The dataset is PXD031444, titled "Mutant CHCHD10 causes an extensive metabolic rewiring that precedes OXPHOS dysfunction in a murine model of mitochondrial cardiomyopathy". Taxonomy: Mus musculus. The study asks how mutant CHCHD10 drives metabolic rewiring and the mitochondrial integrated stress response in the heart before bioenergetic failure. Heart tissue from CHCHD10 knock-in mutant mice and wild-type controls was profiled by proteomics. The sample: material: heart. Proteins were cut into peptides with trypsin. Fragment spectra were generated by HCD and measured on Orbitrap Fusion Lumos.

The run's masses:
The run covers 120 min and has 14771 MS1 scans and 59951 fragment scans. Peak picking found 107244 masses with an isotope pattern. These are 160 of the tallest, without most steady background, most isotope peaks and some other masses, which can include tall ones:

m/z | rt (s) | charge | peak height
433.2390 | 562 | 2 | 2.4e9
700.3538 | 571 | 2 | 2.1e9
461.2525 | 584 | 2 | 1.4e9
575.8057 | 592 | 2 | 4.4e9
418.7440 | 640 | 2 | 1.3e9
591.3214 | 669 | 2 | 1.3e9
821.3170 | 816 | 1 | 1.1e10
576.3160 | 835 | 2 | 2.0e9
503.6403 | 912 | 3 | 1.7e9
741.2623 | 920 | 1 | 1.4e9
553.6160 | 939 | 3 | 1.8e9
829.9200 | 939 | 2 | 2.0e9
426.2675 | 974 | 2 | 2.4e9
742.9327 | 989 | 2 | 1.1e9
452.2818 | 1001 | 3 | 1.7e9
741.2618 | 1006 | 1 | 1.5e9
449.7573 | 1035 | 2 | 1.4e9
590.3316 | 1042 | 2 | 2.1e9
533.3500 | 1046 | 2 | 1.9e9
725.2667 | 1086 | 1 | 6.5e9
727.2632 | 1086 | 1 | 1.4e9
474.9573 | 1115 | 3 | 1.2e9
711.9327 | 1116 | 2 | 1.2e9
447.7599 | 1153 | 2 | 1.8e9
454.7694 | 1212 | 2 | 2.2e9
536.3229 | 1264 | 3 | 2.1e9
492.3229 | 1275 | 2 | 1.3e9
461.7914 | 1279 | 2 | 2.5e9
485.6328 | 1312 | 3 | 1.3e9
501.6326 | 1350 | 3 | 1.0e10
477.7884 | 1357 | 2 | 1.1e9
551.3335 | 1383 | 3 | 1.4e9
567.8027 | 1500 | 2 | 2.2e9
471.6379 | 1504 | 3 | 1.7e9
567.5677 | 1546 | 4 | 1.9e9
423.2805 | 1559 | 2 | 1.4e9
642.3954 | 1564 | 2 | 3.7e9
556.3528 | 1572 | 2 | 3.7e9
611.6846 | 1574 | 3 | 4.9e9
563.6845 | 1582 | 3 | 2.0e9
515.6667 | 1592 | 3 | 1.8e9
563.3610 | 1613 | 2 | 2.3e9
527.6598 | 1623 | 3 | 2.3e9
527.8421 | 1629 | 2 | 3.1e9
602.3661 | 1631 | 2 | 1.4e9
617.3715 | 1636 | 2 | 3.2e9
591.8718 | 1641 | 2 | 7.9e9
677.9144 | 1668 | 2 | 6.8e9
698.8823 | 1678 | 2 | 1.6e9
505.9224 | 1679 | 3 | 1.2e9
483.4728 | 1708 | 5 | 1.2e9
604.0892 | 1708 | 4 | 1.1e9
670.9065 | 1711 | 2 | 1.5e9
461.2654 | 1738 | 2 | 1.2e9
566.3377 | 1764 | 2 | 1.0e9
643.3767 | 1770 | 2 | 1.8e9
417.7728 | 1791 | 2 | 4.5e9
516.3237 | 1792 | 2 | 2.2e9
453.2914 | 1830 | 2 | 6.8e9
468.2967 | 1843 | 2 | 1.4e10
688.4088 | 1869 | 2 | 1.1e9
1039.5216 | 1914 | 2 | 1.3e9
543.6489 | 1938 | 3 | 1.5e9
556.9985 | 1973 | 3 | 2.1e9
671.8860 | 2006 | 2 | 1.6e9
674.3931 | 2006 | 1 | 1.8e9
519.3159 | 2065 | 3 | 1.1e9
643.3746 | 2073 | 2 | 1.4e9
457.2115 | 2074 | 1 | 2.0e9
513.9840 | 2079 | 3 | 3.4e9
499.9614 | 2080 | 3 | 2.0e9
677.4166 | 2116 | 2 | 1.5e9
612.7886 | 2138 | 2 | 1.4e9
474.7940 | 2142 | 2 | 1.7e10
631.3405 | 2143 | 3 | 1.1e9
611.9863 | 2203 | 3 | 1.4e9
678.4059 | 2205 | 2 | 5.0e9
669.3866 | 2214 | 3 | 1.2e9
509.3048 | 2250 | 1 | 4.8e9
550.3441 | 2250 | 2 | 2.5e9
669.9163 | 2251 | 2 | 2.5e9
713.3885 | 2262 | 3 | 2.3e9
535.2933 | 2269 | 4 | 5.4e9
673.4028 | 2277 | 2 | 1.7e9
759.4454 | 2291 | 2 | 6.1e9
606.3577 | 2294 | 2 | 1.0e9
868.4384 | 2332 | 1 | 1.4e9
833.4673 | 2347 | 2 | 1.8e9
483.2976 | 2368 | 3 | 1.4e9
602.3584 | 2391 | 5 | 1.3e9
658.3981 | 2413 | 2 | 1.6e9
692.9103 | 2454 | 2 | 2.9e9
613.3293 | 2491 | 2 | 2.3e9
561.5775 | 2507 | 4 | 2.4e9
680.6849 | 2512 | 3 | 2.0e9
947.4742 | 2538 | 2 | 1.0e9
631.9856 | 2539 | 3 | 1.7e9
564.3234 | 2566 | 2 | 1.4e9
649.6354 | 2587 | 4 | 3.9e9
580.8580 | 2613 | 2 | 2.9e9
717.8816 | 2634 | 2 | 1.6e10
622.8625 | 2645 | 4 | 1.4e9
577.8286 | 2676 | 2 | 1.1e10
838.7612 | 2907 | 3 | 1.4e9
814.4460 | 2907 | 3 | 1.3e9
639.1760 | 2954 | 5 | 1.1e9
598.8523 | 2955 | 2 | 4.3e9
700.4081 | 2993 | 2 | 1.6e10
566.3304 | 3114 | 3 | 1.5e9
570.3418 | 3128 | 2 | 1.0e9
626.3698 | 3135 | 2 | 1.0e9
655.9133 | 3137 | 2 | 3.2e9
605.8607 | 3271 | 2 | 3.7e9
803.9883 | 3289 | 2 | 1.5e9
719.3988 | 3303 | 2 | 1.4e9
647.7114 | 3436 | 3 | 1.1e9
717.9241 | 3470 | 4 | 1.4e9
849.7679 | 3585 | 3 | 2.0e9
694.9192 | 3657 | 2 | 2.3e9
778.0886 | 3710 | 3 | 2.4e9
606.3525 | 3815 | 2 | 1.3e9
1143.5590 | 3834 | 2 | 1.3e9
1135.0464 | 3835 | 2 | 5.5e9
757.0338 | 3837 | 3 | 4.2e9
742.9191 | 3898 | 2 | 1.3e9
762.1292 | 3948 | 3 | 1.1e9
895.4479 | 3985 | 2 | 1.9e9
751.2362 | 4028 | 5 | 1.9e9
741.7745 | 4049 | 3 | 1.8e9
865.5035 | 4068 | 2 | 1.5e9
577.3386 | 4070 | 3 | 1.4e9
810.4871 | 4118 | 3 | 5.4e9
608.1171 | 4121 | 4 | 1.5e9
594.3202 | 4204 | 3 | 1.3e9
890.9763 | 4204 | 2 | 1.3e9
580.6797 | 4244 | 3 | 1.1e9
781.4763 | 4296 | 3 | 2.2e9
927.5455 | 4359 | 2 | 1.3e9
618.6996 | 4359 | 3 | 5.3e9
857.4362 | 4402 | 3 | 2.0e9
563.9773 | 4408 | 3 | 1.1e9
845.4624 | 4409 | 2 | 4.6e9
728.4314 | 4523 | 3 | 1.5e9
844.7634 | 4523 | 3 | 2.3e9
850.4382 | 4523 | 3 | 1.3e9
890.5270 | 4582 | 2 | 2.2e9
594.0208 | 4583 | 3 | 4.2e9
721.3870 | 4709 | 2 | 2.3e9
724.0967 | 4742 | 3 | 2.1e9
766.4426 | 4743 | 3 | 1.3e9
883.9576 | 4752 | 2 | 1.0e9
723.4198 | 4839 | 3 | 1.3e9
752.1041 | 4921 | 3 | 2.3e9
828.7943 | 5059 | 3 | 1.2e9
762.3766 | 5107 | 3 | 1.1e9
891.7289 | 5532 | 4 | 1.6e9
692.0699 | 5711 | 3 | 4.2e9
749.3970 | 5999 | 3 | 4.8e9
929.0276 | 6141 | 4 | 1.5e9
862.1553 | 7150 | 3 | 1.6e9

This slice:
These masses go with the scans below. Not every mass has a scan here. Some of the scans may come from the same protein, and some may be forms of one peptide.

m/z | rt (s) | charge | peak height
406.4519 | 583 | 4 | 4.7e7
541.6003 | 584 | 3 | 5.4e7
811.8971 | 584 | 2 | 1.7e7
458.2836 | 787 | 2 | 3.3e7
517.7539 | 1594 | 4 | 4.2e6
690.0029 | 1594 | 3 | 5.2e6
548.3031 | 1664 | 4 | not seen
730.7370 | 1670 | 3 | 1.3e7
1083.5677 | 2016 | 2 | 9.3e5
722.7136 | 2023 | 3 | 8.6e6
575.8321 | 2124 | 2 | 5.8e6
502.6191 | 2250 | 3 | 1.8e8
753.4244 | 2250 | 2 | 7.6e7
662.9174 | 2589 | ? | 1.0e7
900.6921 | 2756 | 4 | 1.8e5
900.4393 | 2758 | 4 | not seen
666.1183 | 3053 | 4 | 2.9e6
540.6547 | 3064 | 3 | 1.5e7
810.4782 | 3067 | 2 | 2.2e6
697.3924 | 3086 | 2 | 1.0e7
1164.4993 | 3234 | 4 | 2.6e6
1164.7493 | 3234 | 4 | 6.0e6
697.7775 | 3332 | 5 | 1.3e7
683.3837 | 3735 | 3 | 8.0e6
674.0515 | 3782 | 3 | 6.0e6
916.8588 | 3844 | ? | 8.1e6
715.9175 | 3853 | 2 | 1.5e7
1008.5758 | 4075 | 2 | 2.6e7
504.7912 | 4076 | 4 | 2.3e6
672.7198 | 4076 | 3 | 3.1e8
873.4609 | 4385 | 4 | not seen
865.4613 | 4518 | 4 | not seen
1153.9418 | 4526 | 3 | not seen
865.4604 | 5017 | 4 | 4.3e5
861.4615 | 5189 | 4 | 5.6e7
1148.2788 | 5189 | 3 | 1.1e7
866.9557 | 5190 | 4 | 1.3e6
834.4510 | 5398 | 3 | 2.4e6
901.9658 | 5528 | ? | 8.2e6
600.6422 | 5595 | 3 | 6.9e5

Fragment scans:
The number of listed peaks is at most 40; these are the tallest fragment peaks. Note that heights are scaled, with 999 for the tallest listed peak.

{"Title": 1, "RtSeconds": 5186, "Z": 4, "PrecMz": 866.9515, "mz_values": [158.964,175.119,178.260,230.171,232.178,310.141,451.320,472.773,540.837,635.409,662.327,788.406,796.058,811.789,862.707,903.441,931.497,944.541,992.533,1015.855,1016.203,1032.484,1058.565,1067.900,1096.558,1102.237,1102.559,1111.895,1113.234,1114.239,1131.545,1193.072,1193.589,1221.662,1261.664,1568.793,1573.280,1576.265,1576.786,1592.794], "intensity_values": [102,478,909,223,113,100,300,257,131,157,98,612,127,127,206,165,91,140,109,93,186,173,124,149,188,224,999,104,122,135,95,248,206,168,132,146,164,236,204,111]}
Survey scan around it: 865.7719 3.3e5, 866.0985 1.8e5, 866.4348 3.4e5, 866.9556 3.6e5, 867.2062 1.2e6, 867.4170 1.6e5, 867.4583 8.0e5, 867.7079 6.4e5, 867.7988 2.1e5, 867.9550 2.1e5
Explained peaks:
175.119	y1+
788.406	y6+
903.441	y7+
1032.484	y8+
1131.545	y9+
1193.072	y16++
1015.855	y19+++
540.837	b4++
811.789	b12+++
992.533	b17+++
862.707	p-NH3++++
Possible identities:
1. (tmtpro)-DK(tmtpro)LDK(tmtpro)YFMEQTVEDNLAWER + a sodium ion in place of a proton (+21.982 Da) (site open) - toss-up, 40%
Protein: Myomesin 2 (Myom2, Q14BI5), if the peptide is right

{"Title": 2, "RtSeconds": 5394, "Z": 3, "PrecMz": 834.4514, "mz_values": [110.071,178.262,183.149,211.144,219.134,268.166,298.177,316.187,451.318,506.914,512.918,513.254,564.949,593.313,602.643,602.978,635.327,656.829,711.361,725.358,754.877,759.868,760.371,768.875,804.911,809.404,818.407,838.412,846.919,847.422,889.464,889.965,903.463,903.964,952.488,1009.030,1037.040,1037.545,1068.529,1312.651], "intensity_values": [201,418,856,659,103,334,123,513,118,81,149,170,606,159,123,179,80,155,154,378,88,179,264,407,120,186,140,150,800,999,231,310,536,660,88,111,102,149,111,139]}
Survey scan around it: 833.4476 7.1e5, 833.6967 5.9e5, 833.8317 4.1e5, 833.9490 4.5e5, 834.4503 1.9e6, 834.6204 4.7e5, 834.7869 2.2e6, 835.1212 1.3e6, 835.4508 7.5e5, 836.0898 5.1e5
Explained peaks:
219.134	y2+
316.187	y3+
1068.529	b6+
1312.651	b8+
656.829	b8++
725.358	b9++
768.875	b10++
818.407	b11++
846.919	b12++
903.463	b13++
1037.040	b16++
298.177	y3-H2O+
1009.030	y19-NH3++
759.868	b10-H2O++
809.404	b11-H2O++
838.412	b12-NH3++
183.149	int(LP-CO)
211.144	int(LP)
268.166	int(GLP)
110.071	immonium H
760.371	b10-H2O++ isotope
847.422	b12++ isotope
903.964	b13++ isotope
1037.545	b16++ isotope
Possible identities:
1. (tmtpro)-YRGEEEPFHSVGLPIGLPLS - near certain, 99%
Protein: Myomesin 2 (Myom2, Q14BI5)

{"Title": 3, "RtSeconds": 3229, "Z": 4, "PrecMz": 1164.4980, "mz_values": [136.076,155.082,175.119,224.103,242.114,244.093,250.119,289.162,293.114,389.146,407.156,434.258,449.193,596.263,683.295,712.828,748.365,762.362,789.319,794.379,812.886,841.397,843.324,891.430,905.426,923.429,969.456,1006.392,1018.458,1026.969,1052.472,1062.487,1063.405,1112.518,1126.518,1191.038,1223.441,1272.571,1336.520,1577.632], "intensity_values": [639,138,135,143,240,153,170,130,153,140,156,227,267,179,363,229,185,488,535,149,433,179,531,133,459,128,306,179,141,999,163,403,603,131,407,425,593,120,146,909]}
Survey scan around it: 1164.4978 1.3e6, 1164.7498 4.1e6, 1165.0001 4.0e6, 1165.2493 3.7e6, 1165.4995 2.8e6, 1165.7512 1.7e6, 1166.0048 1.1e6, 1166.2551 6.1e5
Explained peaks:
175.119	y1+
289.162	y2+
449.193	y3+
596.263	y4+
683.295	y5+
843.324	y6+
1006.392	y7+
1063.405	y8+
1223.441	y9+
1336.520	y10+
1577.632	y13+
789.319	y13++
434.258	b1+
794.379	b5+
923.429	b6+
1052.472	b7+
712.828	b10++
762.362	b11++
812.886	b12++
841.397	b13++
905.426	b14++
969.456	b15++
1026.969	b16++
1062.487	b17++
1126.518	b18++
1191.038	b19++
1272.571	b20++
1018.458	b16-NH3++
155.082	int(PG)
224.103	int(PGS-H2O)
242.114	int(PGS)
244.093	int(QD)
293.114	int(EY)
389.146	int(YEN-H2O)
407.156	int(YEN)
136.076	immonium Y
Possible identities:
1. (tmtpro)-EGSSEEESREVTGQQDAQEYENYQPGSLC(cam)GYC(cam)SFC(cam)NR - near certain, 99%
Protein: Histidine rich calcium binding protein (Hrc, G5E8J6)

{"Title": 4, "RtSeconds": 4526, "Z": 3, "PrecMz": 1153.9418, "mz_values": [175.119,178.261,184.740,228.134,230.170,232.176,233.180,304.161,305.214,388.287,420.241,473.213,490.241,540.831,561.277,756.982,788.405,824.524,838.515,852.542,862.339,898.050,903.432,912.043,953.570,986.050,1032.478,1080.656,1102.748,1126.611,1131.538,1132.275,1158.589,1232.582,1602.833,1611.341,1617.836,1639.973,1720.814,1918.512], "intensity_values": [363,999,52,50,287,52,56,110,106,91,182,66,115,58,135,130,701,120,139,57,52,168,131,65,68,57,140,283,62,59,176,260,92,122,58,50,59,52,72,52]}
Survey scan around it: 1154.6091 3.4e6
Explained peaks:
175.119	y1+
304.161	y2+
490.241	y3+
561.277	y4+
788.405	y6+
903.432	y7+
1032.478	y8+
1131.538	y9+
1232.582	y10+
420.241	b1+
852.542	b2+
1080.656	b4+
540.831	b4++
756.982	b5++
838.515	b6++
912.043	b7++
473.213	y3-NH3+
1132.275	p-CH4SO+++
228.134	int(NL)
305.214	intact tag
Possible identities:
1. (tmtpro)-DK(tmtpro)LDK(tmtpro)YFM(ox)EQTVEDNLAWER isolated at M+1 - very likely, 95%
Protein: Myomesin 2 (Myom2, Q14BI5)

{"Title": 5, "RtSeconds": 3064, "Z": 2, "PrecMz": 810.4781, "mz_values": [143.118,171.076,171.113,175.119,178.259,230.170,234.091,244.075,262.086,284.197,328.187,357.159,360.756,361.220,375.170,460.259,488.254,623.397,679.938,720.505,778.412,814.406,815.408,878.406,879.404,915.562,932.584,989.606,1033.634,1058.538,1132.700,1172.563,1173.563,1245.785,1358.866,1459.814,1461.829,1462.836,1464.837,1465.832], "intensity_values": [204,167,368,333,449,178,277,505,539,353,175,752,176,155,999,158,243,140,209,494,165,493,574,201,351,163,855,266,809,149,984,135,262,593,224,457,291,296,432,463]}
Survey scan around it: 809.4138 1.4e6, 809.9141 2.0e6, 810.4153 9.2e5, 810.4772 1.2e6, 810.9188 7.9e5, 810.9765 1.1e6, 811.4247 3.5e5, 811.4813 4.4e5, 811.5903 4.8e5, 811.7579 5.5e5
Explained peaks:
175.119	y1+
720.505	y3+
932.584	y5+
1033.634	y6+
1132.700	y7+
1245.785	y8+
623.397	y8++
1358.866	y9+
679.938	y9++
262.086	b2+
375.170	b3+
488.254	b4+
915.562	y5-NH3+
244.075	b2-H2O+
357.159	b3-H2O+
234.091	a2+
460.259	a4+
Possible identities:
1. C(cam)TLLVTPDLK(tmtpro)R - near certain, 99%
Protein: Myomesin 2 (Myom2, Q14BI5)

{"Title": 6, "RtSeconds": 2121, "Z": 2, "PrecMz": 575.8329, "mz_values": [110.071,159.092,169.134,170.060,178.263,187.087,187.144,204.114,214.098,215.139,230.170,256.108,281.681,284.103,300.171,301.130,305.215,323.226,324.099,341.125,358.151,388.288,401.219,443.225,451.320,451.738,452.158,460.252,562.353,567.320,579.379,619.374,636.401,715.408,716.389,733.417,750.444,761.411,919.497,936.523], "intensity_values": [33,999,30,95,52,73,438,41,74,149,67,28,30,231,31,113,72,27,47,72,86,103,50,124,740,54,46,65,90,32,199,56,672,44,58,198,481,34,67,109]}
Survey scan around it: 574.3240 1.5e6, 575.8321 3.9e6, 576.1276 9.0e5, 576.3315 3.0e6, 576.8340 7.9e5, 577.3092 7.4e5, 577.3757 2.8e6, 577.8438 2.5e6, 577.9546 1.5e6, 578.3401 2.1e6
Explained peaks:
451.320	y1+
579.379	y2+
636.401	y3+
750.444	y4+
936.523	y5+
215.139	b2+
401.219	b3+
562.353	y2-NH3+
619.374	y3-NH3+
733.417	y4-NH3+
919.497	y5-NH3+
460.252	y5-NH3++
187.144	a2+
567.320	p-NH3++
300.171	int(LW)
301.130	int(WN)
358.151	int(WNG)
159.092	immonium W
305.215	intact tag
Possible identities:
1. TLWNGQK(tmtpro) - near certain, 99%
Protein: Adenylyl cyclase-associated protein 1 (Cap1, P40124)

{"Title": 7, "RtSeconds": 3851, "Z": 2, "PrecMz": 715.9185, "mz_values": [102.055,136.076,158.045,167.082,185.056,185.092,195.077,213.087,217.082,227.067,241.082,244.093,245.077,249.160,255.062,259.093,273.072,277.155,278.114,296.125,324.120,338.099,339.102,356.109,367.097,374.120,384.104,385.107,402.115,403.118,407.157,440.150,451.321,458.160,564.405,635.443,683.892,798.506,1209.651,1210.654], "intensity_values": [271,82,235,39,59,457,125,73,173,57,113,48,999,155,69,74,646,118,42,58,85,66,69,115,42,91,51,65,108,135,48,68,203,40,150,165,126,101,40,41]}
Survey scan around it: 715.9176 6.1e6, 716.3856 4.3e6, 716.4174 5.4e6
Explained peaks:
451.321	y1+
564.405	y2+
635.443	y3+
798.506	y4+
277.155	b2+
249.160	a2+
136.076	immonium Y
Possible identities:
1. YLLDQYALK(tmtpro) - near certain, 99%
Protein: Myomesin 2 (Myom2, Q14BI5)

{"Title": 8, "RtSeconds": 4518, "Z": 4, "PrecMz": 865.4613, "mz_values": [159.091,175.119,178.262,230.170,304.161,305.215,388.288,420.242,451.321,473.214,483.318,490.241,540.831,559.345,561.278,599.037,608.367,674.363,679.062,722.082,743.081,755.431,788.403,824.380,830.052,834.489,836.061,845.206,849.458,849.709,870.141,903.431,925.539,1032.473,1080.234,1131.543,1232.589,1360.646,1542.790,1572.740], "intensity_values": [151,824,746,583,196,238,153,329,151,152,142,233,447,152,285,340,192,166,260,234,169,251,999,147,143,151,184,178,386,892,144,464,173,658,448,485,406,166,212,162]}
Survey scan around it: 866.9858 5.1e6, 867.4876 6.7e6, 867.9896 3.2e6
Explained peaks:
175.119	y1+
304.161	y2+
490.241	y3+
561.278	y4+
674.363	y5+
788.403	y6+
903.431	y7+
1032.473	y8+
1131.543	y9+
1232.589	y10+
1360.646	y11+
420.242	b1+
483.318	b3++
540.831	b4++
559.345	b6+++
608.367	b7+++
743.081	b10+++
473.214	y3-NH3+
849.458	p-CH4SO++++
159.091	immonium W
305.215	intact tag
849.709	p-CH4SO++++ isotope
Possible identities:
1. (tmtpro)-DK(tmtpro)LDK(tmtpro)YFM(ox)EQTVEDNLAWER - near certain, 99%
Protein: Myomesin 2 (Myom2, Q14BI5)

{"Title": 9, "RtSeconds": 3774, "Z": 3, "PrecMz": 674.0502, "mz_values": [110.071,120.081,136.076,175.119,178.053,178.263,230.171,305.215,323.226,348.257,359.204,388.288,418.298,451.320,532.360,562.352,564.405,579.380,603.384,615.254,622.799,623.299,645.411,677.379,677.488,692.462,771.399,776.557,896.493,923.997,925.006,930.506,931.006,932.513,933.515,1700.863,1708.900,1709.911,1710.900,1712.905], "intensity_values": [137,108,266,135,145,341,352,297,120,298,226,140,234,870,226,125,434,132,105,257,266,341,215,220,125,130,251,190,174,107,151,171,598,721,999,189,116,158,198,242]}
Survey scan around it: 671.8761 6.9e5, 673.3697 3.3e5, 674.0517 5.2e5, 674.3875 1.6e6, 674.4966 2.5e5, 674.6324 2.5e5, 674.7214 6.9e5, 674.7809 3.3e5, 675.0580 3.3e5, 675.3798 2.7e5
Explained peaks:
451.320	y1+
564.405	y2+
677.488	y3+
776.557	y4+
622.799	b7++
348.257	a1+
136.076	immonium Y
305.215	intact tag
623.299	b7++ isotope
Possible identities:
1. (tmtpro)-AEW(kyn)YRDDVLLK(tmtpro) - long shot, 35%
Protein: Myomesin 2 (Myom2, Q14BI5), if the peptide is right

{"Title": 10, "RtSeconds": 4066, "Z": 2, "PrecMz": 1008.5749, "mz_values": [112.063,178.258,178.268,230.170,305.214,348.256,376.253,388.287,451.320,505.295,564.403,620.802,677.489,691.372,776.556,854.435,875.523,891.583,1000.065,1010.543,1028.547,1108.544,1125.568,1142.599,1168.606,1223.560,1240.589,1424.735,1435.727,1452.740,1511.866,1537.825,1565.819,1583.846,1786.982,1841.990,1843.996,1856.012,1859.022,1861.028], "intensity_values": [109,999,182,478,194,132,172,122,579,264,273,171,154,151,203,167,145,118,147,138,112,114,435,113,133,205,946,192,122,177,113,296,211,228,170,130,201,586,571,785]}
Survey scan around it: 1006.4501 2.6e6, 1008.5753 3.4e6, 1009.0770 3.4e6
Explained peaks:
451.320	y1+
564.403	y2+
677.489	y3+
776.556	y4+
891.583	y5+
1511.866	y9+
376.253	b1+
505.295	b2+
691.372	b3+
854.435	b4+
1010.543	b5+
1125.568	b6+
1240.589	b7+
620.802	b7++
1452.740	b9+
1565.819	b10+
1108.544	b6-NH3+
1223.560	b7-NH3+
1435.727	b9-NH3+
348.256	a1+
1537.825	a10+
1000.065	p-NH3++
305.214	intact tag
Possible identities:
1. (tmtpro)-AEWYRDDVLLK(tmtpro) - near certain, 99%
Protein: Myomesin 2 (Myom2, Q14BI5)

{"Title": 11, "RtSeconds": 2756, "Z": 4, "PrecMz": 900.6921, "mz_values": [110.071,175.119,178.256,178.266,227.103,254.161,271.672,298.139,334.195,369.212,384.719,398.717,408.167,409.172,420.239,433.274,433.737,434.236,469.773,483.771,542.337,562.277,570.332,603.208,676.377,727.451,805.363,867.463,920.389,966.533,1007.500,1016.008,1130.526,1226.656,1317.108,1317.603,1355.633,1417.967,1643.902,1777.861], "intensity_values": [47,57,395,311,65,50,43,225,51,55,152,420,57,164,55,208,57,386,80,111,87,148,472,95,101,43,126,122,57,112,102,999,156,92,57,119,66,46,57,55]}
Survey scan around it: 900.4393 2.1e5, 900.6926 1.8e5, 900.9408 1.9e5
Explained peaks:
175.119	y1+
562.277	y4+
805.363	y6+
920.389	y7+
1130.526	y9+
1355.633	y11+
1777.861	y15+
1016.008	y17++
1317.108	y23++
433.274	b1+
570.332	b2+
334.195	b3++
398.717	b4++
867.463	b5+
434.236	b5++
966.533	b6+
483.771	b6++
1007.500	y17-NH3++
542.337	a2+
227.103	int(PE)
254.161	int(PR)
298.139	int(PEA)
603.208	int(PMDSGD)
676.377	int(PRPVPE)
110.071	immonium H
1317.603	y23++ isotope
Possible identities:
1. (tmtpro)-QHPEAVPMDSGDPRPVPEPQPLDQDC(cam)INR isolated at M+1 - near certain, 99%
Protein: Exostosin-like 1 (Extl1, Q9JKV7)

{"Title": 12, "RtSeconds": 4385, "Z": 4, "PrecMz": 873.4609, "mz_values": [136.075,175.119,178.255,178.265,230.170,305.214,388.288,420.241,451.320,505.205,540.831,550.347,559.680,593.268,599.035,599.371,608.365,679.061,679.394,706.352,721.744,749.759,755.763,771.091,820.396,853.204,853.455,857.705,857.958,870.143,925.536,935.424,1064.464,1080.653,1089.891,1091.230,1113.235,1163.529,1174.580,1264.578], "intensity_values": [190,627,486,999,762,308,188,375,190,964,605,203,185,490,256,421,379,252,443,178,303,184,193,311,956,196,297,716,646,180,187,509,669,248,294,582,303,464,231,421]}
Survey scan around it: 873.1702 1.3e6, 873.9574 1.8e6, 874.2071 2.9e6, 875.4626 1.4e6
Compared with scan 8, this peptide measures about 32.00 Da heavier. Shared peaks include scan 8's b1+, b4++, b7+++ and y1+. Moved by the same mass: scan 8's y4+ to 593.268, y5+ to 706.352, y6+ to 820.396, y7+ to 935.424, y8+ to 1064.464.
Explained peaks:
175.119	y1+
593.268	y4+
706.352	y5+
820.396	y6+
935.424	y7+
1064.464	y8+
1163.529	y9+
1264.578	y10+
420.241	b1+
1080.653	b4+
540.831	b4++
608.365	b7+++
505.205	y3-NH3+
136.075	immonium Y
305.214	intact tag
Possible identities:
1. (tmtpro)-DK(tmtpro)LDK(tmtpro)YFM(ox)EQTVEDNLAW(diox)ER - very likely, 85%
Protein: Myomesin 2 (Myom2, Q14BI5)

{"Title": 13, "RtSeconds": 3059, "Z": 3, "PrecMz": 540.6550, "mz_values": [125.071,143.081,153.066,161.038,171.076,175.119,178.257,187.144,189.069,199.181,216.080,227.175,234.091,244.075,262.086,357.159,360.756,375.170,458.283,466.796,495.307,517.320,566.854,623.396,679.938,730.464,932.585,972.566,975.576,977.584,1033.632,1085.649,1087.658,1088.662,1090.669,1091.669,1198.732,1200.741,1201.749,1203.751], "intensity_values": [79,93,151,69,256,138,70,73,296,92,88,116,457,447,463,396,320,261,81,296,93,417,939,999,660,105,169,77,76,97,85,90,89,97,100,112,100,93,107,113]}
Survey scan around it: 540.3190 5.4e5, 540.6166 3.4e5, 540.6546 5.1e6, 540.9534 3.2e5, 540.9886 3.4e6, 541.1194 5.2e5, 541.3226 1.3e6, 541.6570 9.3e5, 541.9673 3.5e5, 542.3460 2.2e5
Same neutral mass as scan 5, at another charge and at about the same time. The peaks in common include scan 5's b2+, b3+, y1+, y5+, y6+, y8++ and y9++.
Explained peaks:
175.119	y1+
360.756	y3++
932.585	y5+
466.796	y5++
1033.632	y6+
517.320	y6++
566.854	y7++
623.396	y8++
679.938	y9++
730.464	y10++
262.086	b2+
375.170	b3+
458.283	y5-NH3++
244.075	b2-H2O+
357.159	b3-H2O+
234.091	a2+
199.181	int(LL-CO)
227.175	int(LL)
Possible identities:
1. C(cam)TLLVTPDLK(tmtpro)R - near certain, 99%
Protein: Myomesin 2 (Myom2, Q14BI5)

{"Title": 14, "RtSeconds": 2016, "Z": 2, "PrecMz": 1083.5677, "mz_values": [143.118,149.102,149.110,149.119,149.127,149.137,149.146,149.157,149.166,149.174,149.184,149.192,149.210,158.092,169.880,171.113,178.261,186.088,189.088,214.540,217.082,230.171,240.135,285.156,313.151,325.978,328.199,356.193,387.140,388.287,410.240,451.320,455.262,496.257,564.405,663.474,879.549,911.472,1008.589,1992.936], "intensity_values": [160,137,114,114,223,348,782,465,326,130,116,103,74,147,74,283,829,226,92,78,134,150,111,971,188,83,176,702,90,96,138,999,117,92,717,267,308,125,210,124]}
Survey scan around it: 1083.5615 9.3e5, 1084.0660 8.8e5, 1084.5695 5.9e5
Explained peaks:
451.320	y1+
564.405	y2+
663.474	y3+
879.549	y5+
1008.589	y6+
171.113	b2+
285.156	b3+
356.193	b4+
455.262	b5+
143.118	a2+
328.199	a4+
158.092	int(NA-CO)
186.088	int(NA)
189.088	int(TS)
217.082	int(SE)
Possible identities:
1. AVNAVGTSENSQESEVIK(tmtpro) - near certain, 99%
Protein: Myomesin 2 (Myom2, Q14BI5)

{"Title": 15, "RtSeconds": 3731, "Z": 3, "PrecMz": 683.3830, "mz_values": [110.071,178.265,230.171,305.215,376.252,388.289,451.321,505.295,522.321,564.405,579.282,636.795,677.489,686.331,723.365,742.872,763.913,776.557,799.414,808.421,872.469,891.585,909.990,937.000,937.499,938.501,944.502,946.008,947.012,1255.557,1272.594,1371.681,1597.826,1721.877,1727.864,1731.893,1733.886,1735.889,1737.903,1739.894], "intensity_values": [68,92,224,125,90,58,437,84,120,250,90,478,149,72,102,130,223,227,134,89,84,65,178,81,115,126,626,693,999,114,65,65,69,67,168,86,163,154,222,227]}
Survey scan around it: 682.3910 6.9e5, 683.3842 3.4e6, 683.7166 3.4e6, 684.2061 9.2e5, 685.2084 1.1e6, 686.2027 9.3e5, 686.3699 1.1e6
Against scan 10, the neutral mass is about 31.99 Da heavier. Shared peaks include scan 10's b1+, b2+, y1+, y2+, y3+, y4+ and y5+. Shifted by that mass, divided by the ion's charge: that scan's b3+ to 723.365, b7+ to 1272.594, b7++ to 636.795, b10+ to 1597.826.
Explained peaks:
451.321	y1+
564.405	y2+
677.489	y3+
776.557	y4+
891.585	y5+
376.252	b1+
505.295	b2+
723.365	b3+
579.282	b6++
1272.594	b7+
636.795	b7++
686.331	b8++
742.872	b9++
1597.826	b10+
799.414	b10++
763.913	y9-NH3++
1255.557	b7-NH3+
305.215	intact tag
Possible identities:
1. (tmtpro)-AEW(diox)YRDDVLLK(tmtpro) - very likely, 90%
Protein: Myomesin 2 (Myom2, Q14BI5)

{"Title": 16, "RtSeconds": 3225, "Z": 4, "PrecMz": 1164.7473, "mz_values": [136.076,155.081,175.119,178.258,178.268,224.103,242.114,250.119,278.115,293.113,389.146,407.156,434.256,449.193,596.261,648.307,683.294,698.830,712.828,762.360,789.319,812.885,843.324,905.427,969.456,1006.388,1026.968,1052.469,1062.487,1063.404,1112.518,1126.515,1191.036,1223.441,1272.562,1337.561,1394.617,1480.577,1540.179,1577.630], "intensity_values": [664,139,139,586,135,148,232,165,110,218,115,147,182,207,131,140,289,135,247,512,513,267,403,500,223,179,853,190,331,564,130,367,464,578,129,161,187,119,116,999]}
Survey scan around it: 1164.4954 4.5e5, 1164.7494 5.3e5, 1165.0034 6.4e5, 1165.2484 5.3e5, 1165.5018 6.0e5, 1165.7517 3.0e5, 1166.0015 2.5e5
Explained peaks:
175.119	y1+
449.193	y3+
596.261	y4+
683.294	y5+
843.324	y6+
1006.388	y7+
1063.404	y8+
1223.441	y9+
1480.577	y12+
1577.630	y13+
789.319	y13++
434.256	b1+
1052.469	b7+
648.307	b9++
712.828	b10++
762.360	b11++
812.885	b12++
905.427	b14++
969.456	b15++
1026.968	b16++
1062.487	b17++
1126.515	b18++
1191.036	b19++
1272.562	b20++
155.081	int(PG)
224.103	int(PGS-H2O)
242.114	int(PGS)
250.119	int(NY-CO)
278.115	int(NY)
293.113	int(EY)
389.146	int(YEN-H2O)
407.156	int(YEN)
136.076	immonium Y
Possible identities:
1. (tmtpro)-EGSSEEESREVTGQQDAQEYENYQPGSLC(cam)GYC(cam)SFC(cam)NR isolated at M+1 - likely, 65%
2. (tmtpro)-EGSSEEESREVTGQQDAQEYEN(deam)YQPGSLC(cam)GYC(cam)SFC(cam)NR - long shot, 30%
Protein: Histidine rich calcium binding protein (Hrc, G5E8J6)

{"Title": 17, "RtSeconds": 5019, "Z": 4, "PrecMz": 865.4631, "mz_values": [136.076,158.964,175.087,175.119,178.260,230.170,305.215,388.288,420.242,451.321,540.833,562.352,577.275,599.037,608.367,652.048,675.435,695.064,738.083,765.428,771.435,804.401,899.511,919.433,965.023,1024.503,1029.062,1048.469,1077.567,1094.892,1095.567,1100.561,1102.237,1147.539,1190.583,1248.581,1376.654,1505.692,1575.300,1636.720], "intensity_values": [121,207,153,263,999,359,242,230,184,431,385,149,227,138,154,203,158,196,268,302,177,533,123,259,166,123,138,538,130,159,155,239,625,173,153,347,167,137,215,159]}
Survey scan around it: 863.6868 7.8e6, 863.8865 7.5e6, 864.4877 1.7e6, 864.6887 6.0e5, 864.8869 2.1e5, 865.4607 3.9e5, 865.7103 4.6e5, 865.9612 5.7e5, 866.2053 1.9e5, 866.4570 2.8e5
Same precursor as scan 8, but 8 min later. A modification may sit on another residue here, which would move the fragments between the two sites. Recurring here: that scan's b1+, b4++, b7+++ and y1+.
Explained peaks:
175.119	y1+
577.275	y4+
804.401	y6+
919.433	y7+
1048.469	y8+
1147.539	y9+
1248.581	y10+
1376.654	y11+
1505.692	y12+
1636.720	y13+
420.242	b1+
540.833	b4++
608.367	b7+++
652.048	b8+++
695.064	b9+++
771.435	b11+++
1095.567	b19+++
136.076	immonium Y
305.215	intact tag
Possible identities:
1. (tmtpro)-DK(tmtpro)LDK(tmtpro)YFMEQTVEDNLAW(ox)ER - likely, 70%
Protein: Myomesin 2 (Myom2, Q14BI5), if the peptide is right

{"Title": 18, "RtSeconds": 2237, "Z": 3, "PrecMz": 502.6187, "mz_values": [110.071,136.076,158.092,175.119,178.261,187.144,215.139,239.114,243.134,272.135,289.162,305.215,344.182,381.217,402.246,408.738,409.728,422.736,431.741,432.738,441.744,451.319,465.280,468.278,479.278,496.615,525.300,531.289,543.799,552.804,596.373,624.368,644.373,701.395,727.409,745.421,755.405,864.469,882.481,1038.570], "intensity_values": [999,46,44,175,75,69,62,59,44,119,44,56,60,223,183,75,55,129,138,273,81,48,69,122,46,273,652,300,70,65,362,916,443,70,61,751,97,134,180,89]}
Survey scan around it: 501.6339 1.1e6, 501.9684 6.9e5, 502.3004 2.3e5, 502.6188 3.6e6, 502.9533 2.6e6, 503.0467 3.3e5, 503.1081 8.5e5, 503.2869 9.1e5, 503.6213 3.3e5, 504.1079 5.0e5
Explained peaks:
175.119	y1+
289.162	y2+
402.246	y3+
531.289	y4+
644.373	y5+
745.421	y6+
882.481	y7+
441.744	y7++
1038.570	y9+
468.278	b1+
525.300	b2+
624.368	b3+
381.217	b4++
431.741	b5++
552.804	b7++
158.092	y1-NH3+
272.135	y2-NH3+
727.409	y6-H2O+
864.469	y7-H2O+
432.738	y7-H2O++
422.736	b5-H2O++
479.278	b6-H2O++
543.799	b7-H2O++
596.373	a3+
496.615	p-H2O+++
187.144	int(TL-CO)
215.139	int(TL)
239.114	int(HT)
243.134	int(LE)
344.182	int(TLE)
110.071	immonium H
136.076	immonium Y
305.215	intact tag
Possible identities:
1. (tmtpro)-YGVHTLEINR - near certain, 99%
Protein: Myomesin 2 (Myom2, Q14BI5)

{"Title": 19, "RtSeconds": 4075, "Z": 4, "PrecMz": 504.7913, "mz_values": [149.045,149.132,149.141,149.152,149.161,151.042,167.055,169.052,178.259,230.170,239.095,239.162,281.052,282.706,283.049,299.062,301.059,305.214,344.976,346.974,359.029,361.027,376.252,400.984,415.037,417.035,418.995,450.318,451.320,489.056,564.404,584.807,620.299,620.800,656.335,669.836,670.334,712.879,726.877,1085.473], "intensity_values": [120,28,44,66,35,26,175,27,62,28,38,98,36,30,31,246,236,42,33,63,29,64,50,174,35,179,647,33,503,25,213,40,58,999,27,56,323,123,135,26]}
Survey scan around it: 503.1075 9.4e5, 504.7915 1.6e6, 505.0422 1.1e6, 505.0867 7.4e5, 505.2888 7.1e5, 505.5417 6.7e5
Same neutral mass as scan 10, in a different charge state and at about the same time. The peaks in common include scan 10's b1+, b7++, y1+ and y2+.
Explained peaks:
451.320	y1+
564.404	y2+
282.706	y2++
376.252	b1+
620.800	b7++
670.334	b8++
726.877	b9++
305.214	intact tag
Possible identities:
1. (tmtpro)-AEWYRDDVLLK(tmtpro) - near certain, 99%
Protein: Myomesin 2 (Myom2, Q14BI5)

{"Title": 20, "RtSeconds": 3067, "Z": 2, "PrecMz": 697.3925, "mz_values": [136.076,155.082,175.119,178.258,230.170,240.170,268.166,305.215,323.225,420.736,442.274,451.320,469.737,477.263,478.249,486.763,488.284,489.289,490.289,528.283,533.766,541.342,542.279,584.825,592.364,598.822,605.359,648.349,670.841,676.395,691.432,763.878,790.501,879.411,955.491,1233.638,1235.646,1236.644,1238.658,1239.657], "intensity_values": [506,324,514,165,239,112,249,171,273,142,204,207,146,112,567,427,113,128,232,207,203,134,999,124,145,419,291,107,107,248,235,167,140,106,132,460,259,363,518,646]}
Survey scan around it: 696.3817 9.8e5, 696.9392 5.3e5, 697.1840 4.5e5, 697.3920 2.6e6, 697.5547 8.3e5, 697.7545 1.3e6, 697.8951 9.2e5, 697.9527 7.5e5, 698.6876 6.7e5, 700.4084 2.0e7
Explained peaks:
175.119	y1+
592.364	b3+
691.432	b4+
790.501	b5+
305.215	intact tag
Possible identities:
1. (tmtpro)-TSVVVQWDR - likely, 70%
Protein: Myomesin 2 (Myom2, Q14BI5), if the peptide is right

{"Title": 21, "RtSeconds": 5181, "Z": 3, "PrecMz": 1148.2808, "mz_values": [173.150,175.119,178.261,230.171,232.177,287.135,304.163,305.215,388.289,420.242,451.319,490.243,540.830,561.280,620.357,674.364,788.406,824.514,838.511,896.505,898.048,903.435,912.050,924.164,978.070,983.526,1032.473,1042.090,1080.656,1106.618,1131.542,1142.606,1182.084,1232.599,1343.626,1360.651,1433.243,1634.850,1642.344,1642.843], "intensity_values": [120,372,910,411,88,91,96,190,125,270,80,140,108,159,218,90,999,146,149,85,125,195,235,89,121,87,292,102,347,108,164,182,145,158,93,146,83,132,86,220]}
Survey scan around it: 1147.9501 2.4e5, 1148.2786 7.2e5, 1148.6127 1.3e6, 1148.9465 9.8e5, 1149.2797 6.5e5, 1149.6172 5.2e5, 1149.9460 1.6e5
Relative to scan 8, this peptide measures about 16.00 Da lighter. Recurring here: scan 8's y4+, y5+, y6+, y7+, y8+, y9+, y10+ and y11+.
Explained peaks:
175.119	y1+
304.163	y2+
490.243	y3+
561.280	y4+
674.364	y5+
788.406	y6+
903.435	y7+
1032.473	y8+
1131.542	y9+
1232.599	y10+
1360.651	y11+
1182.084	y16++
420.242	b1+
1080.656	b4+
540.830	b4++
838.511	b6++
912.050	b7++
1042.090	b9++
1634.850	b19++
287.135	y2-NH3+
1343.626	y11-NH3+
1433.243	b16-NH3++
1142.606	p-NH3+++
305.215	intact tag
Possible identities:
1. (tmtpro)-DK(tmtpro)LDK(tmtpro)YFMEQTVEDNLAWER - near certain, 99%
Protein: Myomesin 2 (Myom2, Q14BI5)

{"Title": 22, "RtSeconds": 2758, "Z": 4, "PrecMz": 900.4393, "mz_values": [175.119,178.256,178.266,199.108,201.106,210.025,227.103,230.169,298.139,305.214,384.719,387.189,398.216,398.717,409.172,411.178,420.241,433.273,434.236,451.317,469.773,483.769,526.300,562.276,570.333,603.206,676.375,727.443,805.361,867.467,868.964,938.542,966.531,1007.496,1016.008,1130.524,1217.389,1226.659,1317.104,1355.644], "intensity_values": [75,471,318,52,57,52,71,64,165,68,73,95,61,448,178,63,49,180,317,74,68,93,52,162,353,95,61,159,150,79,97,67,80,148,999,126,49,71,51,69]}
Explained peaks:
175.119	y1+
562.276	y4+
805.361	y6+
1130.524	y9+
1355.644	y11+
1016.008	y17++
1317.104	y23++
433.273	b1+
570.333	b2+
398.717	b4++
867.467	b5+
434.236	b5++
966.531	b6+
483.769	b6++
1007.496	y17-NH3++
938.542	a6+
199.108	int(PE-CO)
227.103	int(PE)
298.139	int(PEA)
603.206	int(PMDSGD)
676.375	int(PRPVPE)
305.214	intact tag
Possible identities:
1. (tmtpro)-QHPEAVPMDSGDPRPVPEPQPLDQDC(cam)INR - very likely, 90%
Protein: Exostosin-like 1 (Extl1, Q9JKV7)

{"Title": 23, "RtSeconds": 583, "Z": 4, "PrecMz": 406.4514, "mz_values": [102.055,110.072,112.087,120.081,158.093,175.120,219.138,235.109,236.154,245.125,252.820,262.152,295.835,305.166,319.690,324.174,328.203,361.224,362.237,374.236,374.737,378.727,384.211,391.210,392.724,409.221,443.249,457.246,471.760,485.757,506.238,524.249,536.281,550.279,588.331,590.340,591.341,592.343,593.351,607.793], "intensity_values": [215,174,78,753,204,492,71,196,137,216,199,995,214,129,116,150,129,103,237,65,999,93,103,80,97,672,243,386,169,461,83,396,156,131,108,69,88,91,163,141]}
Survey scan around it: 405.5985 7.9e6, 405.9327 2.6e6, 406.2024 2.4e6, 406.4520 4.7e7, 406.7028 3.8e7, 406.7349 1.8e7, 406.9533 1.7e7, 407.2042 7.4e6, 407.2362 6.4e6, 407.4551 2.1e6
Explained peaks:
175.120	y1+
262.152	y2+
409.221	y3+
524.249	y4+
362.237	b1+
328.203	b3++
219.138	b3+++
392.724	b4++
457.246	b5++
305.166	b5+++
485.757	b6++
324.174	b6+++
550.279	b7++
607.793	b8++
158.093	y1-NH3+
245.125	y2-NH3+
391.210	y3-H2O+
506.238	y4-H2O+
319.690	b3-NH3++
384.211	b4-NH3++
235.109	int(FS)
102.055	immonium E
110.072	immonium H
112.087	immonium R-NH3
120.081	immonium F
Possible identities:
1. (tmtpro)-GHREEGEDFSR - near certain, 99%
Protein: Histidine rich calcium binding protein (Hrc, G5E8J6)

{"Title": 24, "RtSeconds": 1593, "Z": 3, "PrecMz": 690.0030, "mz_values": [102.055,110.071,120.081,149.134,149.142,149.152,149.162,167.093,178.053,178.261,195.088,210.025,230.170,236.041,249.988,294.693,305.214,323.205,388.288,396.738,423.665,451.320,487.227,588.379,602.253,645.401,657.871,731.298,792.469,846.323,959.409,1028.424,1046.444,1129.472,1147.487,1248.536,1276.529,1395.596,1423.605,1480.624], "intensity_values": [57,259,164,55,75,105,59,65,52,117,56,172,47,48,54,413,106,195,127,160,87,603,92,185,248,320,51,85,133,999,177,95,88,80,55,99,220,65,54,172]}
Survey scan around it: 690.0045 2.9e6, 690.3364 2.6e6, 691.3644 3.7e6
Explained peaks:
451.320	y1+
588.379	y2+
294.693	y2++
645.401	y3+
323.205	y3++
792.469	y4+
396.738	y4++
487.227	b5+
602.253	b6+
731.298	b7+
846.323	b8+
423.665	b8++
959.409	b9+
1046.444	b10+
1147.487	b11+
1276.529	b12+
1423.605	b13+
1480.624	b14+
1028.424	b10-H2O+
1129.472	b11-H2O+
1248.536	a12+
1395.596	a13+
167.093	int(GH-CO)
195.088	int(GH)
102.055	immonium E
110.071	immonium H
120.081	immonium F
305.214	intact tag
Possible identities:
1. ASRGDDEDISTEFGHK(tmtpro) - near certain, 99%
Protein: Histidine rich calcium binding protein (Hrc, G5E8J6)

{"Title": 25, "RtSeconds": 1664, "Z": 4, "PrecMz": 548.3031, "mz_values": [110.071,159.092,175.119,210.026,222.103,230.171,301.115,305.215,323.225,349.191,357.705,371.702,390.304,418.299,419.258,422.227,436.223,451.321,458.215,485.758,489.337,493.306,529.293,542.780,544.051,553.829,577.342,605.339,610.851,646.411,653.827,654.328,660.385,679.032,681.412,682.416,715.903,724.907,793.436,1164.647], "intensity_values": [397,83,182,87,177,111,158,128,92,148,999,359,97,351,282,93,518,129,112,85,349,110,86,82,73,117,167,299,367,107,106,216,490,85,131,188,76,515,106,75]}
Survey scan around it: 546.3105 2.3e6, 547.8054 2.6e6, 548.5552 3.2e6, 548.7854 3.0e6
Explained peaks:
175.119	y1+
553.829	y7++
610.851	y8++
660.385	y9++
724.907	y10++
793.436	y11++
529.293	y11+++
419.258	b1+
605.339	b2+
371.702	b3++
436.223	b4++
485.758	b5++
542.780	b6++
715.903	y10-H2O++
577.342	a2+
544.051	p-NH3++++
110.071	immonium H
159.092	immonium W
305.215	intact tag
Possible identities:
1. (tmtpro)-NWHEVNSSPVK(tmtpro)ER - near certain, 99%
Protein: Myomesin 2 (Myom2, Q14BI5)

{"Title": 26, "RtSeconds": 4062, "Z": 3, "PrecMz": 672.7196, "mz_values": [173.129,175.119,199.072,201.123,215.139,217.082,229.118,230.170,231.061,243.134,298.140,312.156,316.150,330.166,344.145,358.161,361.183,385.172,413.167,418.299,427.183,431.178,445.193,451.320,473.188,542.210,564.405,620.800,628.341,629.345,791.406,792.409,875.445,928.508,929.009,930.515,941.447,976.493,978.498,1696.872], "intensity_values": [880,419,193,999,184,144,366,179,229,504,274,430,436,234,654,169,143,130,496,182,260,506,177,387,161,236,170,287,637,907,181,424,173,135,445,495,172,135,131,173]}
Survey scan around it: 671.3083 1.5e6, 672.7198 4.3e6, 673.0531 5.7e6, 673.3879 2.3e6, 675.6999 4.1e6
Same neutral mass as scan 19, at another charge and at about the same time. Recurring here: scan 19's b7++, y1+ and y2+.
Explained peaks:
451.320	y1+
564.405	y2+
620.800	b7++
Possible identities:
1. (tmtpro)-AEWYRDDVLLK(tmtpro) - very likely, 90%
Protein: Myomesin 2 (Myom2, Q14BI5)

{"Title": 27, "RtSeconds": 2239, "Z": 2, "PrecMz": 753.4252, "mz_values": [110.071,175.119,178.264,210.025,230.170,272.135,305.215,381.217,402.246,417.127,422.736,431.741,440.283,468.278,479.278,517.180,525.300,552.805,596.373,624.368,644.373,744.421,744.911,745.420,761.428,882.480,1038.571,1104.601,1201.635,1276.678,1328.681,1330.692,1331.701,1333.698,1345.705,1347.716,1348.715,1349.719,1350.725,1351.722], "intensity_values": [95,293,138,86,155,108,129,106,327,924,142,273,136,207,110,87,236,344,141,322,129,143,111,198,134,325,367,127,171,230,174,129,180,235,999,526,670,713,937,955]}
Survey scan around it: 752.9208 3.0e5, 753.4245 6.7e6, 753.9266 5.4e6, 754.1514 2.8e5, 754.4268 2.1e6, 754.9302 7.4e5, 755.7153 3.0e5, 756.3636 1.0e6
Same neutral mass as scan 18, at another charge and at about the same time. The peaks in common include scan 18's b5++, b7++, y1+, y3+, y5+, y6+, y7+ and y9+.
Explained peaks:
175.119	y1+
402.246	y3+
644.373	y5+
745.420	y6+
882.480	y7+
1038.571	y9+
468.278	b1+
525.300	b2+
624.368	b3+
761.428	b4+
431.741	b5++
1104.601	b7+
552.805	b7++
272.135	y2-NH3+
422.736	b5-H2O++
479.278	b6-H2O++
440.283	a1+
596.373	a3+
744.421	p-H2O++
744.911	p-NH3++
110.071	immonium H
305.215	intact tag
Possible identities:
1. (tmtpro)-YGVHTLEINR - near certain, 99%
Protein: Myomesin 2 (Myom2, Q14BI5)

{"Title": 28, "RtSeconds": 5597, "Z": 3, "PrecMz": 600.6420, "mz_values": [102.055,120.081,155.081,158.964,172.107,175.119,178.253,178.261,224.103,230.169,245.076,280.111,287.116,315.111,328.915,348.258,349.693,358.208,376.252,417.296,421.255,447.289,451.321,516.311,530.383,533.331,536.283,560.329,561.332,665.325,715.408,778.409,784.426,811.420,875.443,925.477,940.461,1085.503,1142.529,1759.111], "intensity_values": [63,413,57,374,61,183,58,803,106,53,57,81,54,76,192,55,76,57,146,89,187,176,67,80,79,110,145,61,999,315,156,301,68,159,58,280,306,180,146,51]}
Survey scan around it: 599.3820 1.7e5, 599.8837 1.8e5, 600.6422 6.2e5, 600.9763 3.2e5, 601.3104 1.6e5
Explained peaks:
175.119	y1+
421.255	y3+
536.283	y4+
665.325	y5+
778.409	y6+
925.477	y7+
1085.503	y8+
1142.529	y9+
376.252	b1+
447.289	b2+
561.332	b3+
715.408	b5+
875.443	b6+
348.258	a1+
533.331	a3+
155.081	int(PG)
245.076	int(ED)
315.111	int(PGC(cam))
102.055	immonium E
120.081	immonium F
Possible identities:
1. (tmtpro)-AANPGC(cam)FLEDFVR - near certain, 99%
Protein: Rab3 GTPase-activating protein catalytic subunit (Rab3gap1, Q80UJ7)

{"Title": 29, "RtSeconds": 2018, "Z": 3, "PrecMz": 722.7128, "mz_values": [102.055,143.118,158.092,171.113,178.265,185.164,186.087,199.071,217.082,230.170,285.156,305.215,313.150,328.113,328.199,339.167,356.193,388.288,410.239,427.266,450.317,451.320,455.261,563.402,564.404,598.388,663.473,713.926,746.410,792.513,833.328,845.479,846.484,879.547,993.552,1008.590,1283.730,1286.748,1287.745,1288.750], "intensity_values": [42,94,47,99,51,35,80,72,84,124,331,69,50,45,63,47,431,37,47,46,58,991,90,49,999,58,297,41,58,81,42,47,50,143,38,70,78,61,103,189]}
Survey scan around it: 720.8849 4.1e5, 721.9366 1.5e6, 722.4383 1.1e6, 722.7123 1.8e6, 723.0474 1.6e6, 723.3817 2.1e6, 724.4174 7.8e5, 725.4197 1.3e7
Same neutral mass as scan 14, in a different charge state and at about the same time. Shared peaks include that scan's b3+, b4+, b5+, y1+, y2+, y3+, y5+ and y6+.
Explained peaks:
451.320	y1+
564.404	y2+
663.473	y3+
792.513	y4+
879.547	y5+
1008.590	y6+
171.113	b2+
285.156	b3+
356.193	b4+
455.261	b5+
339.167	b4-NH3+
143.118	a2+
328.199	a4+
427.266	a5+
158.092	int(NA-CO)
186.087	int(NA)
199.071	int(SE-H2O)
217.082	int(SE)
102.055	immonium E
305.215	intact tag
Possible identities:
1. AVNAVGTSENSQESEVIK(tmtpro) - near certain, 99%
Protein: Myomesin 2 (Myom2, Q14BI5)

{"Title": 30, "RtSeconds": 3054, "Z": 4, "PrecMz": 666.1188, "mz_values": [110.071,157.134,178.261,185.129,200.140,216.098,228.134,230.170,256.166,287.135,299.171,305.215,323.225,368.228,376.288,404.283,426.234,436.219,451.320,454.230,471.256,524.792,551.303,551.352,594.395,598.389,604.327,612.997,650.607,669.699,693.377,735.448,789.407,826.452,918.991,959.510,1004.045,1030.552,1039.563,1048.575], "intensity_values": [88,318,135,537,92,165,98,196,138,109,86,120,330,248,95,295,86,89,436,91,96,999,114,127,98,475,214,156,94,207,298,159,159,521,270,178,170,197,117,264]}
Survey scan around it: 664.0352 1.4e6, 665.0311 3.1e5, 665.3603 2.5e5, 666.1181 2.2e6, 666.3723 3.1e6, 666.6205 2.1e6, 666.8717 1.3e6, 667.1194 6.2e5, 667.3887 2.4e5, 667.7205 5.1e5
Explained peaks:
451.320	y1+
598.389	y2+
735.448	y3+
368.228	y3++
1048.575	y6+
524.792	y6++
228.134	int(GIG)
287.135	int(ATN)
299.171	int(NLA)
110.071	immonium H
305.215	intact tag
Possible identities:
1. (tmtpro)-IAATNLAGIGQPSDPSEHFK(tmtpro) - toss-up, 60%
Protein: Myomesin 2 (Myom2, Q14BI5), if the peptide is right

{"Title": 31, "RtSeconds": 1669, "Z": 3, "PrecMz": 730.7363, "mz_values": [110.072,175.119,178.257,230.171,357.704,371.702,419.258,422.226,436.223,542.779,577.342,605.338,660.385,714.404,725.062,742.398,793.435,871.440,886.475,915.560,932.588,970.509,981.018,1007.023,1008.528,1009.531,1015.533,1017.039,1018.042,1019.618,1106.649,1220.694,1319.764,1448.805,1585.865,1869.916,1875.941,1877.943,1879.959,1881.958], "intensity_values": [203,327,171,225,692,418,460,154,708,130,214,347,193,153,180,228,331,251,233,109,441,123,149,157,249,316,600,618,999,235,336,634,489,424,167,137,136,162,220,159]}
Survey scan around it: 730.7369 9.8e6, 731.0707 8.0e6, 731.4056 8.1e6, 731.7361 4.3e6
The same neutral mass as scan 25, in a different charge state and at about the same time. Recurring here: that scan's b1+, b2+, b3++, b4++, b6++, y1+, y9++ and y11++.
Explained peaks:
175.119	y1+
932.588	y5+
1019.618	y6+
1106.649	y7+
1220.694	y8+
1319.764	y9+
660.385	y9++
1448.805	y10+
1585.865	y11+
793.435	y11++
886.475	y12++
419.258	b1+
605.338	b2+
742.398	b3+
371.702	b3++
871.440	b4+
436.223	b4++
970.509	b5+
542.779	b6++
915.560	y5-NH3+
577.342	a2+
714.404	a3+
725.062	p-NH3+++
110.072	immonium H
Possible identities:
1. (tmtpro)-NWHEVNSSPVK(tmtpro)ER - near certain, 99%
Protein: Myomesin 2 (Myom2, Q14BI5)

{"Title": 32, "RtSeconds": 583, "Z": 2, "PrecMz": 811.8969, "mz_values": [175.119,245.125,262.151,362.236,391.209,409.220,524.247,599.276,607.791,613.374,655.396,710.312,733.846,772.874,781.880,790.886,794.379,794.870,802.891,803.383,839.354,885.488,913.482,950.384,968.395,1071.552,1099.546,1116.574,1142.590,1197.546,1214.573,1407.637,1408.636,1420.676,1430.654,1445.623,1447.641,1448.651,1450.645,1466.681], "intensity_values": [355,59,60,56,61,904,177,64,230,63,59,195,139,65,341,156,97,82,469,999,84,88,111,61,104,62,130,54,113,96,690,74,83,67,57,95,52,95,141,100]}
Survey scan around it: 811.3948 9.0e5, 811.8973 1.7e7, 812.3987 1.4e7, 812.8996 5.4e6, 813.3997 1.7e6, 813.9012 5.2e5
The same neutral mass as scan 23, in a different charge state and at about the same time. Shared peaks include that scan's b1+, b8++, y1+, y2+, y3+ and y4+.
Explained peaks:
175.119	y1+
262.151	y2+
409.220	y3+
524.247	y4+
710.312	y6+
839.354	y7+
968.395	y8+
362.236	b1+
655.396	b3+
913.482	b5+
1099.546	b7+
1214.573	b8+
607.791	b8++
245.125	y2-NH3+
391.209	y3-H2O+
950.384	y8-H2O+
1197.546	b8-NH3+
599.276	b8-NH3++
1430.654	b10-H2O+
885.488	a5+
1071.552	a7+
802.891	p-H2O++
803.383	p-NH3++
Possible identities:
1. (tmtpro)-GHREEGEDFSR - near certain, 99%
Protein: Histidine rich calcium binding protein (Hrc, G5E8J6)

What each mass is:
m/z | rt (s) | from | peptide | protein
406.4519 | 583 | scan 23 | (tmtpro)-GHREEGEDFSR | Hrc
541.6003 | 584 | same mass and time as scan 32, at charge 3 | (tmtpro)-GHREEGEDFSR | Hrc
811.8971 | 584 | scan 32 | (tmtpro)-GHREEGEDFSR | Hrc
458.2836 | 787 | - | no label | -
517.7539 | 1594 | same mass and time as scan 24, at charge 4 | ASRGDDEDISTEFGHK(tmtpro) | Hrc
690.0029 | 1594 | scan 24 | ASRGDDEDISTEFGHK(tmtpro) | Hrc
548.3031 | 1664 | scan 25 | (tmtpro)-NWHEVNSSPVK(tmtpro)ER | Myom2
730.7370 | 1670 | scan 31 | (tmtpro)-NWHEVNSSPVK(tmtpro)ER | Myom2
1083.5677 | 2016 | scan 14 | AVNAVGTSENSQESEVIK(tmtpro) | Myom2
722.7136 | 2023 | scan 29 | AVNAVGTSENSQESEVIK(tmtpro) | Myom2
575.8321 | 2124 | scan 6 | TLWNGQK(tmtpro) | Cap1
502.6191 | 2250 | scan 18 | (tmtpro)-YGVHTLEINR | Myom2
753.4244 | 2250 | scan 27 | (tmtpro)-YGVHTLEINR | Myom2
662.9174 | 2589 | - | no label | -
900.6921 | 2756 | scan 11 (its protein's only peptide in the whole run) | (tmtpro)-QHPEAVPMDSGDPRPVPEPQPLDQDC(cam)INR isolated at M+1 | Extl1 (rests on one peptide)
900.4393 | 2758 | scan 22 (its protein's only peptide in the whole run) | (tmtpro)-QHPEAVPMDSGDPRPVPEPQPLDQDC(cam)INR | Extl1 (rests on one peptide)
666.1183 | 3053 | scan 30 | (tmtpro)-IAATNLAGIGQPSDPSEHFK(tmtpro) (uncertain) | Myom2, if the peptide is right
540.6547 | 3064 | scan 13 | C(cam)TLLVTPDLK(tmtpro)R | Myom2
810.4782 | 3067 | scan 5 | C(cam)TLLVTPDLK(tmtpro)R | Myom2
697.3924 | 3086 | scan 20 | (tmtpro)-TSVVVQWDR (uncertain) | Myom2, if the peptide is right
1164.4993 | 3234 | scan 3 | (tmtpro)-EGSSEEESREVTGQQDAQEYENYQPGSLC(cam)GYC(cam)SFC(cam)NR | Hrc
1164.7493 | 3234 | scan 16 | (tmtpro)-EGSSEEESREVTGQQDAQEYENYQPGSLC(cam)GYC(cam)SFC(cam)NR isolated at M+1 (uncertain) | Hrc
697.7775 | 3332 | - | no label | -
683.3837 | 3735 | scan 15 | (tmtpro)-AEW(diox)YRDDVLLK(tmtpro) | Myom2
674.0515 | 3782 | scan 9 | (tmtpro)-AEW(kyn)YRDDVLLK(tmtpro) (only a guess) | Myom2, if the peptide is right
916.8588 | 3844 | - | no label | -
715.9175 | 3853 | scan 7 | YLLDQYALK(tmtpro) | Myom2
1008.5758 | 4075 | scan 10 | (tmtpro)-AEWYRDDVLLK(tmtpro) | Myom2
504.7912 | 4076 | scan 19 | (tmtpro)-AEWYRDDVLLK(tmtpro) | Myom2
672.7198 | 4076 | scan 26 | (tmtpro)-AEWYRDDVLLK(tmtpro) | Myom2
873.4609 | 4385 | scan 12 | (tmtpro)-DK(tmtpro)LDK(tmtpro)YFM(ox)EQTVEDNLAW(diox)ER | Myom2
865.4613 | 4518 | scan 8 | (tmtpro)-DK(tmtpro)LDK(tmtpro)YFM(ox)EQTVEDNLAWER | Myom2
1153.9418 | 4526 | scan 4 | (tmtpro)-DK(tmtpro)LDK(tmtpro)YFM(ox)EQTVEDNLAWER isolated at M+1 | Myom2
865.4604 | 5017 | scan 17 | (tmtpro)-DK(tmtpro)LDK(tmtpro)YFMEQTVEDNLAW(ox)ER (uncertain) | Myom2, if the peptide is right
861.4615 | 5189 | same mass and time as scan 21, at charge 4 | (tmtpro)-DK(tmtpro)LDK(tmtpro)YFMEQTVEDNLAWER | Myom2
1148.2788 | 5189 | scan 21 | (tmtpro)-DK(tmtpro)LDK(tmtpro)YFMEQTVEDNLAWER | Myom2
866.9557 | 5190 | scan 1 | (tmtpro)-DK(tmtpro)LDK(tmtpro)YFMEQTVEDNLAWER and a sodium ion in place of a proton (+21.982 Da), position not fixed by the fragments (only a guess) | Myom2, if the peptide is right
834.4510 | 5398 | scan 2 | (tmtpro)-YRGEEEPFHSVGLPIGLPLS | Myom2
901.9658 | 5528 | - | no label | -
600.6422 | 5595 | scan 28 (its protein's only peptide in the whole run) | (tmtpro)-AANPGC(cam)FLEDFVR | Rab3gap1 (rests on one peptide)

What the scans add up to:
- Scans 2, 4, 5, 7, 8, 10, 12, 13, 14, 15, 18, 19, 21, 25, 26, 27, 29 and 31: 8 peptides of Myomesin 2 (Myom2, Q14BI5). These scans cover residues 27-35, 124-143, 209-218, 249-268, 299-309, 314-324, 686-703 and 756-768 of its 1463 residues. Scans 1, 9, 17, 20 and 30 may belong here too.
- Scans 3, 16, 23, 24 and 32: 3 peptides of Histidine rich calcium binding protein (Hrc, G5E8J6). These scans cover residues 72-82, 465-480 and 638-674 of its 738 residues.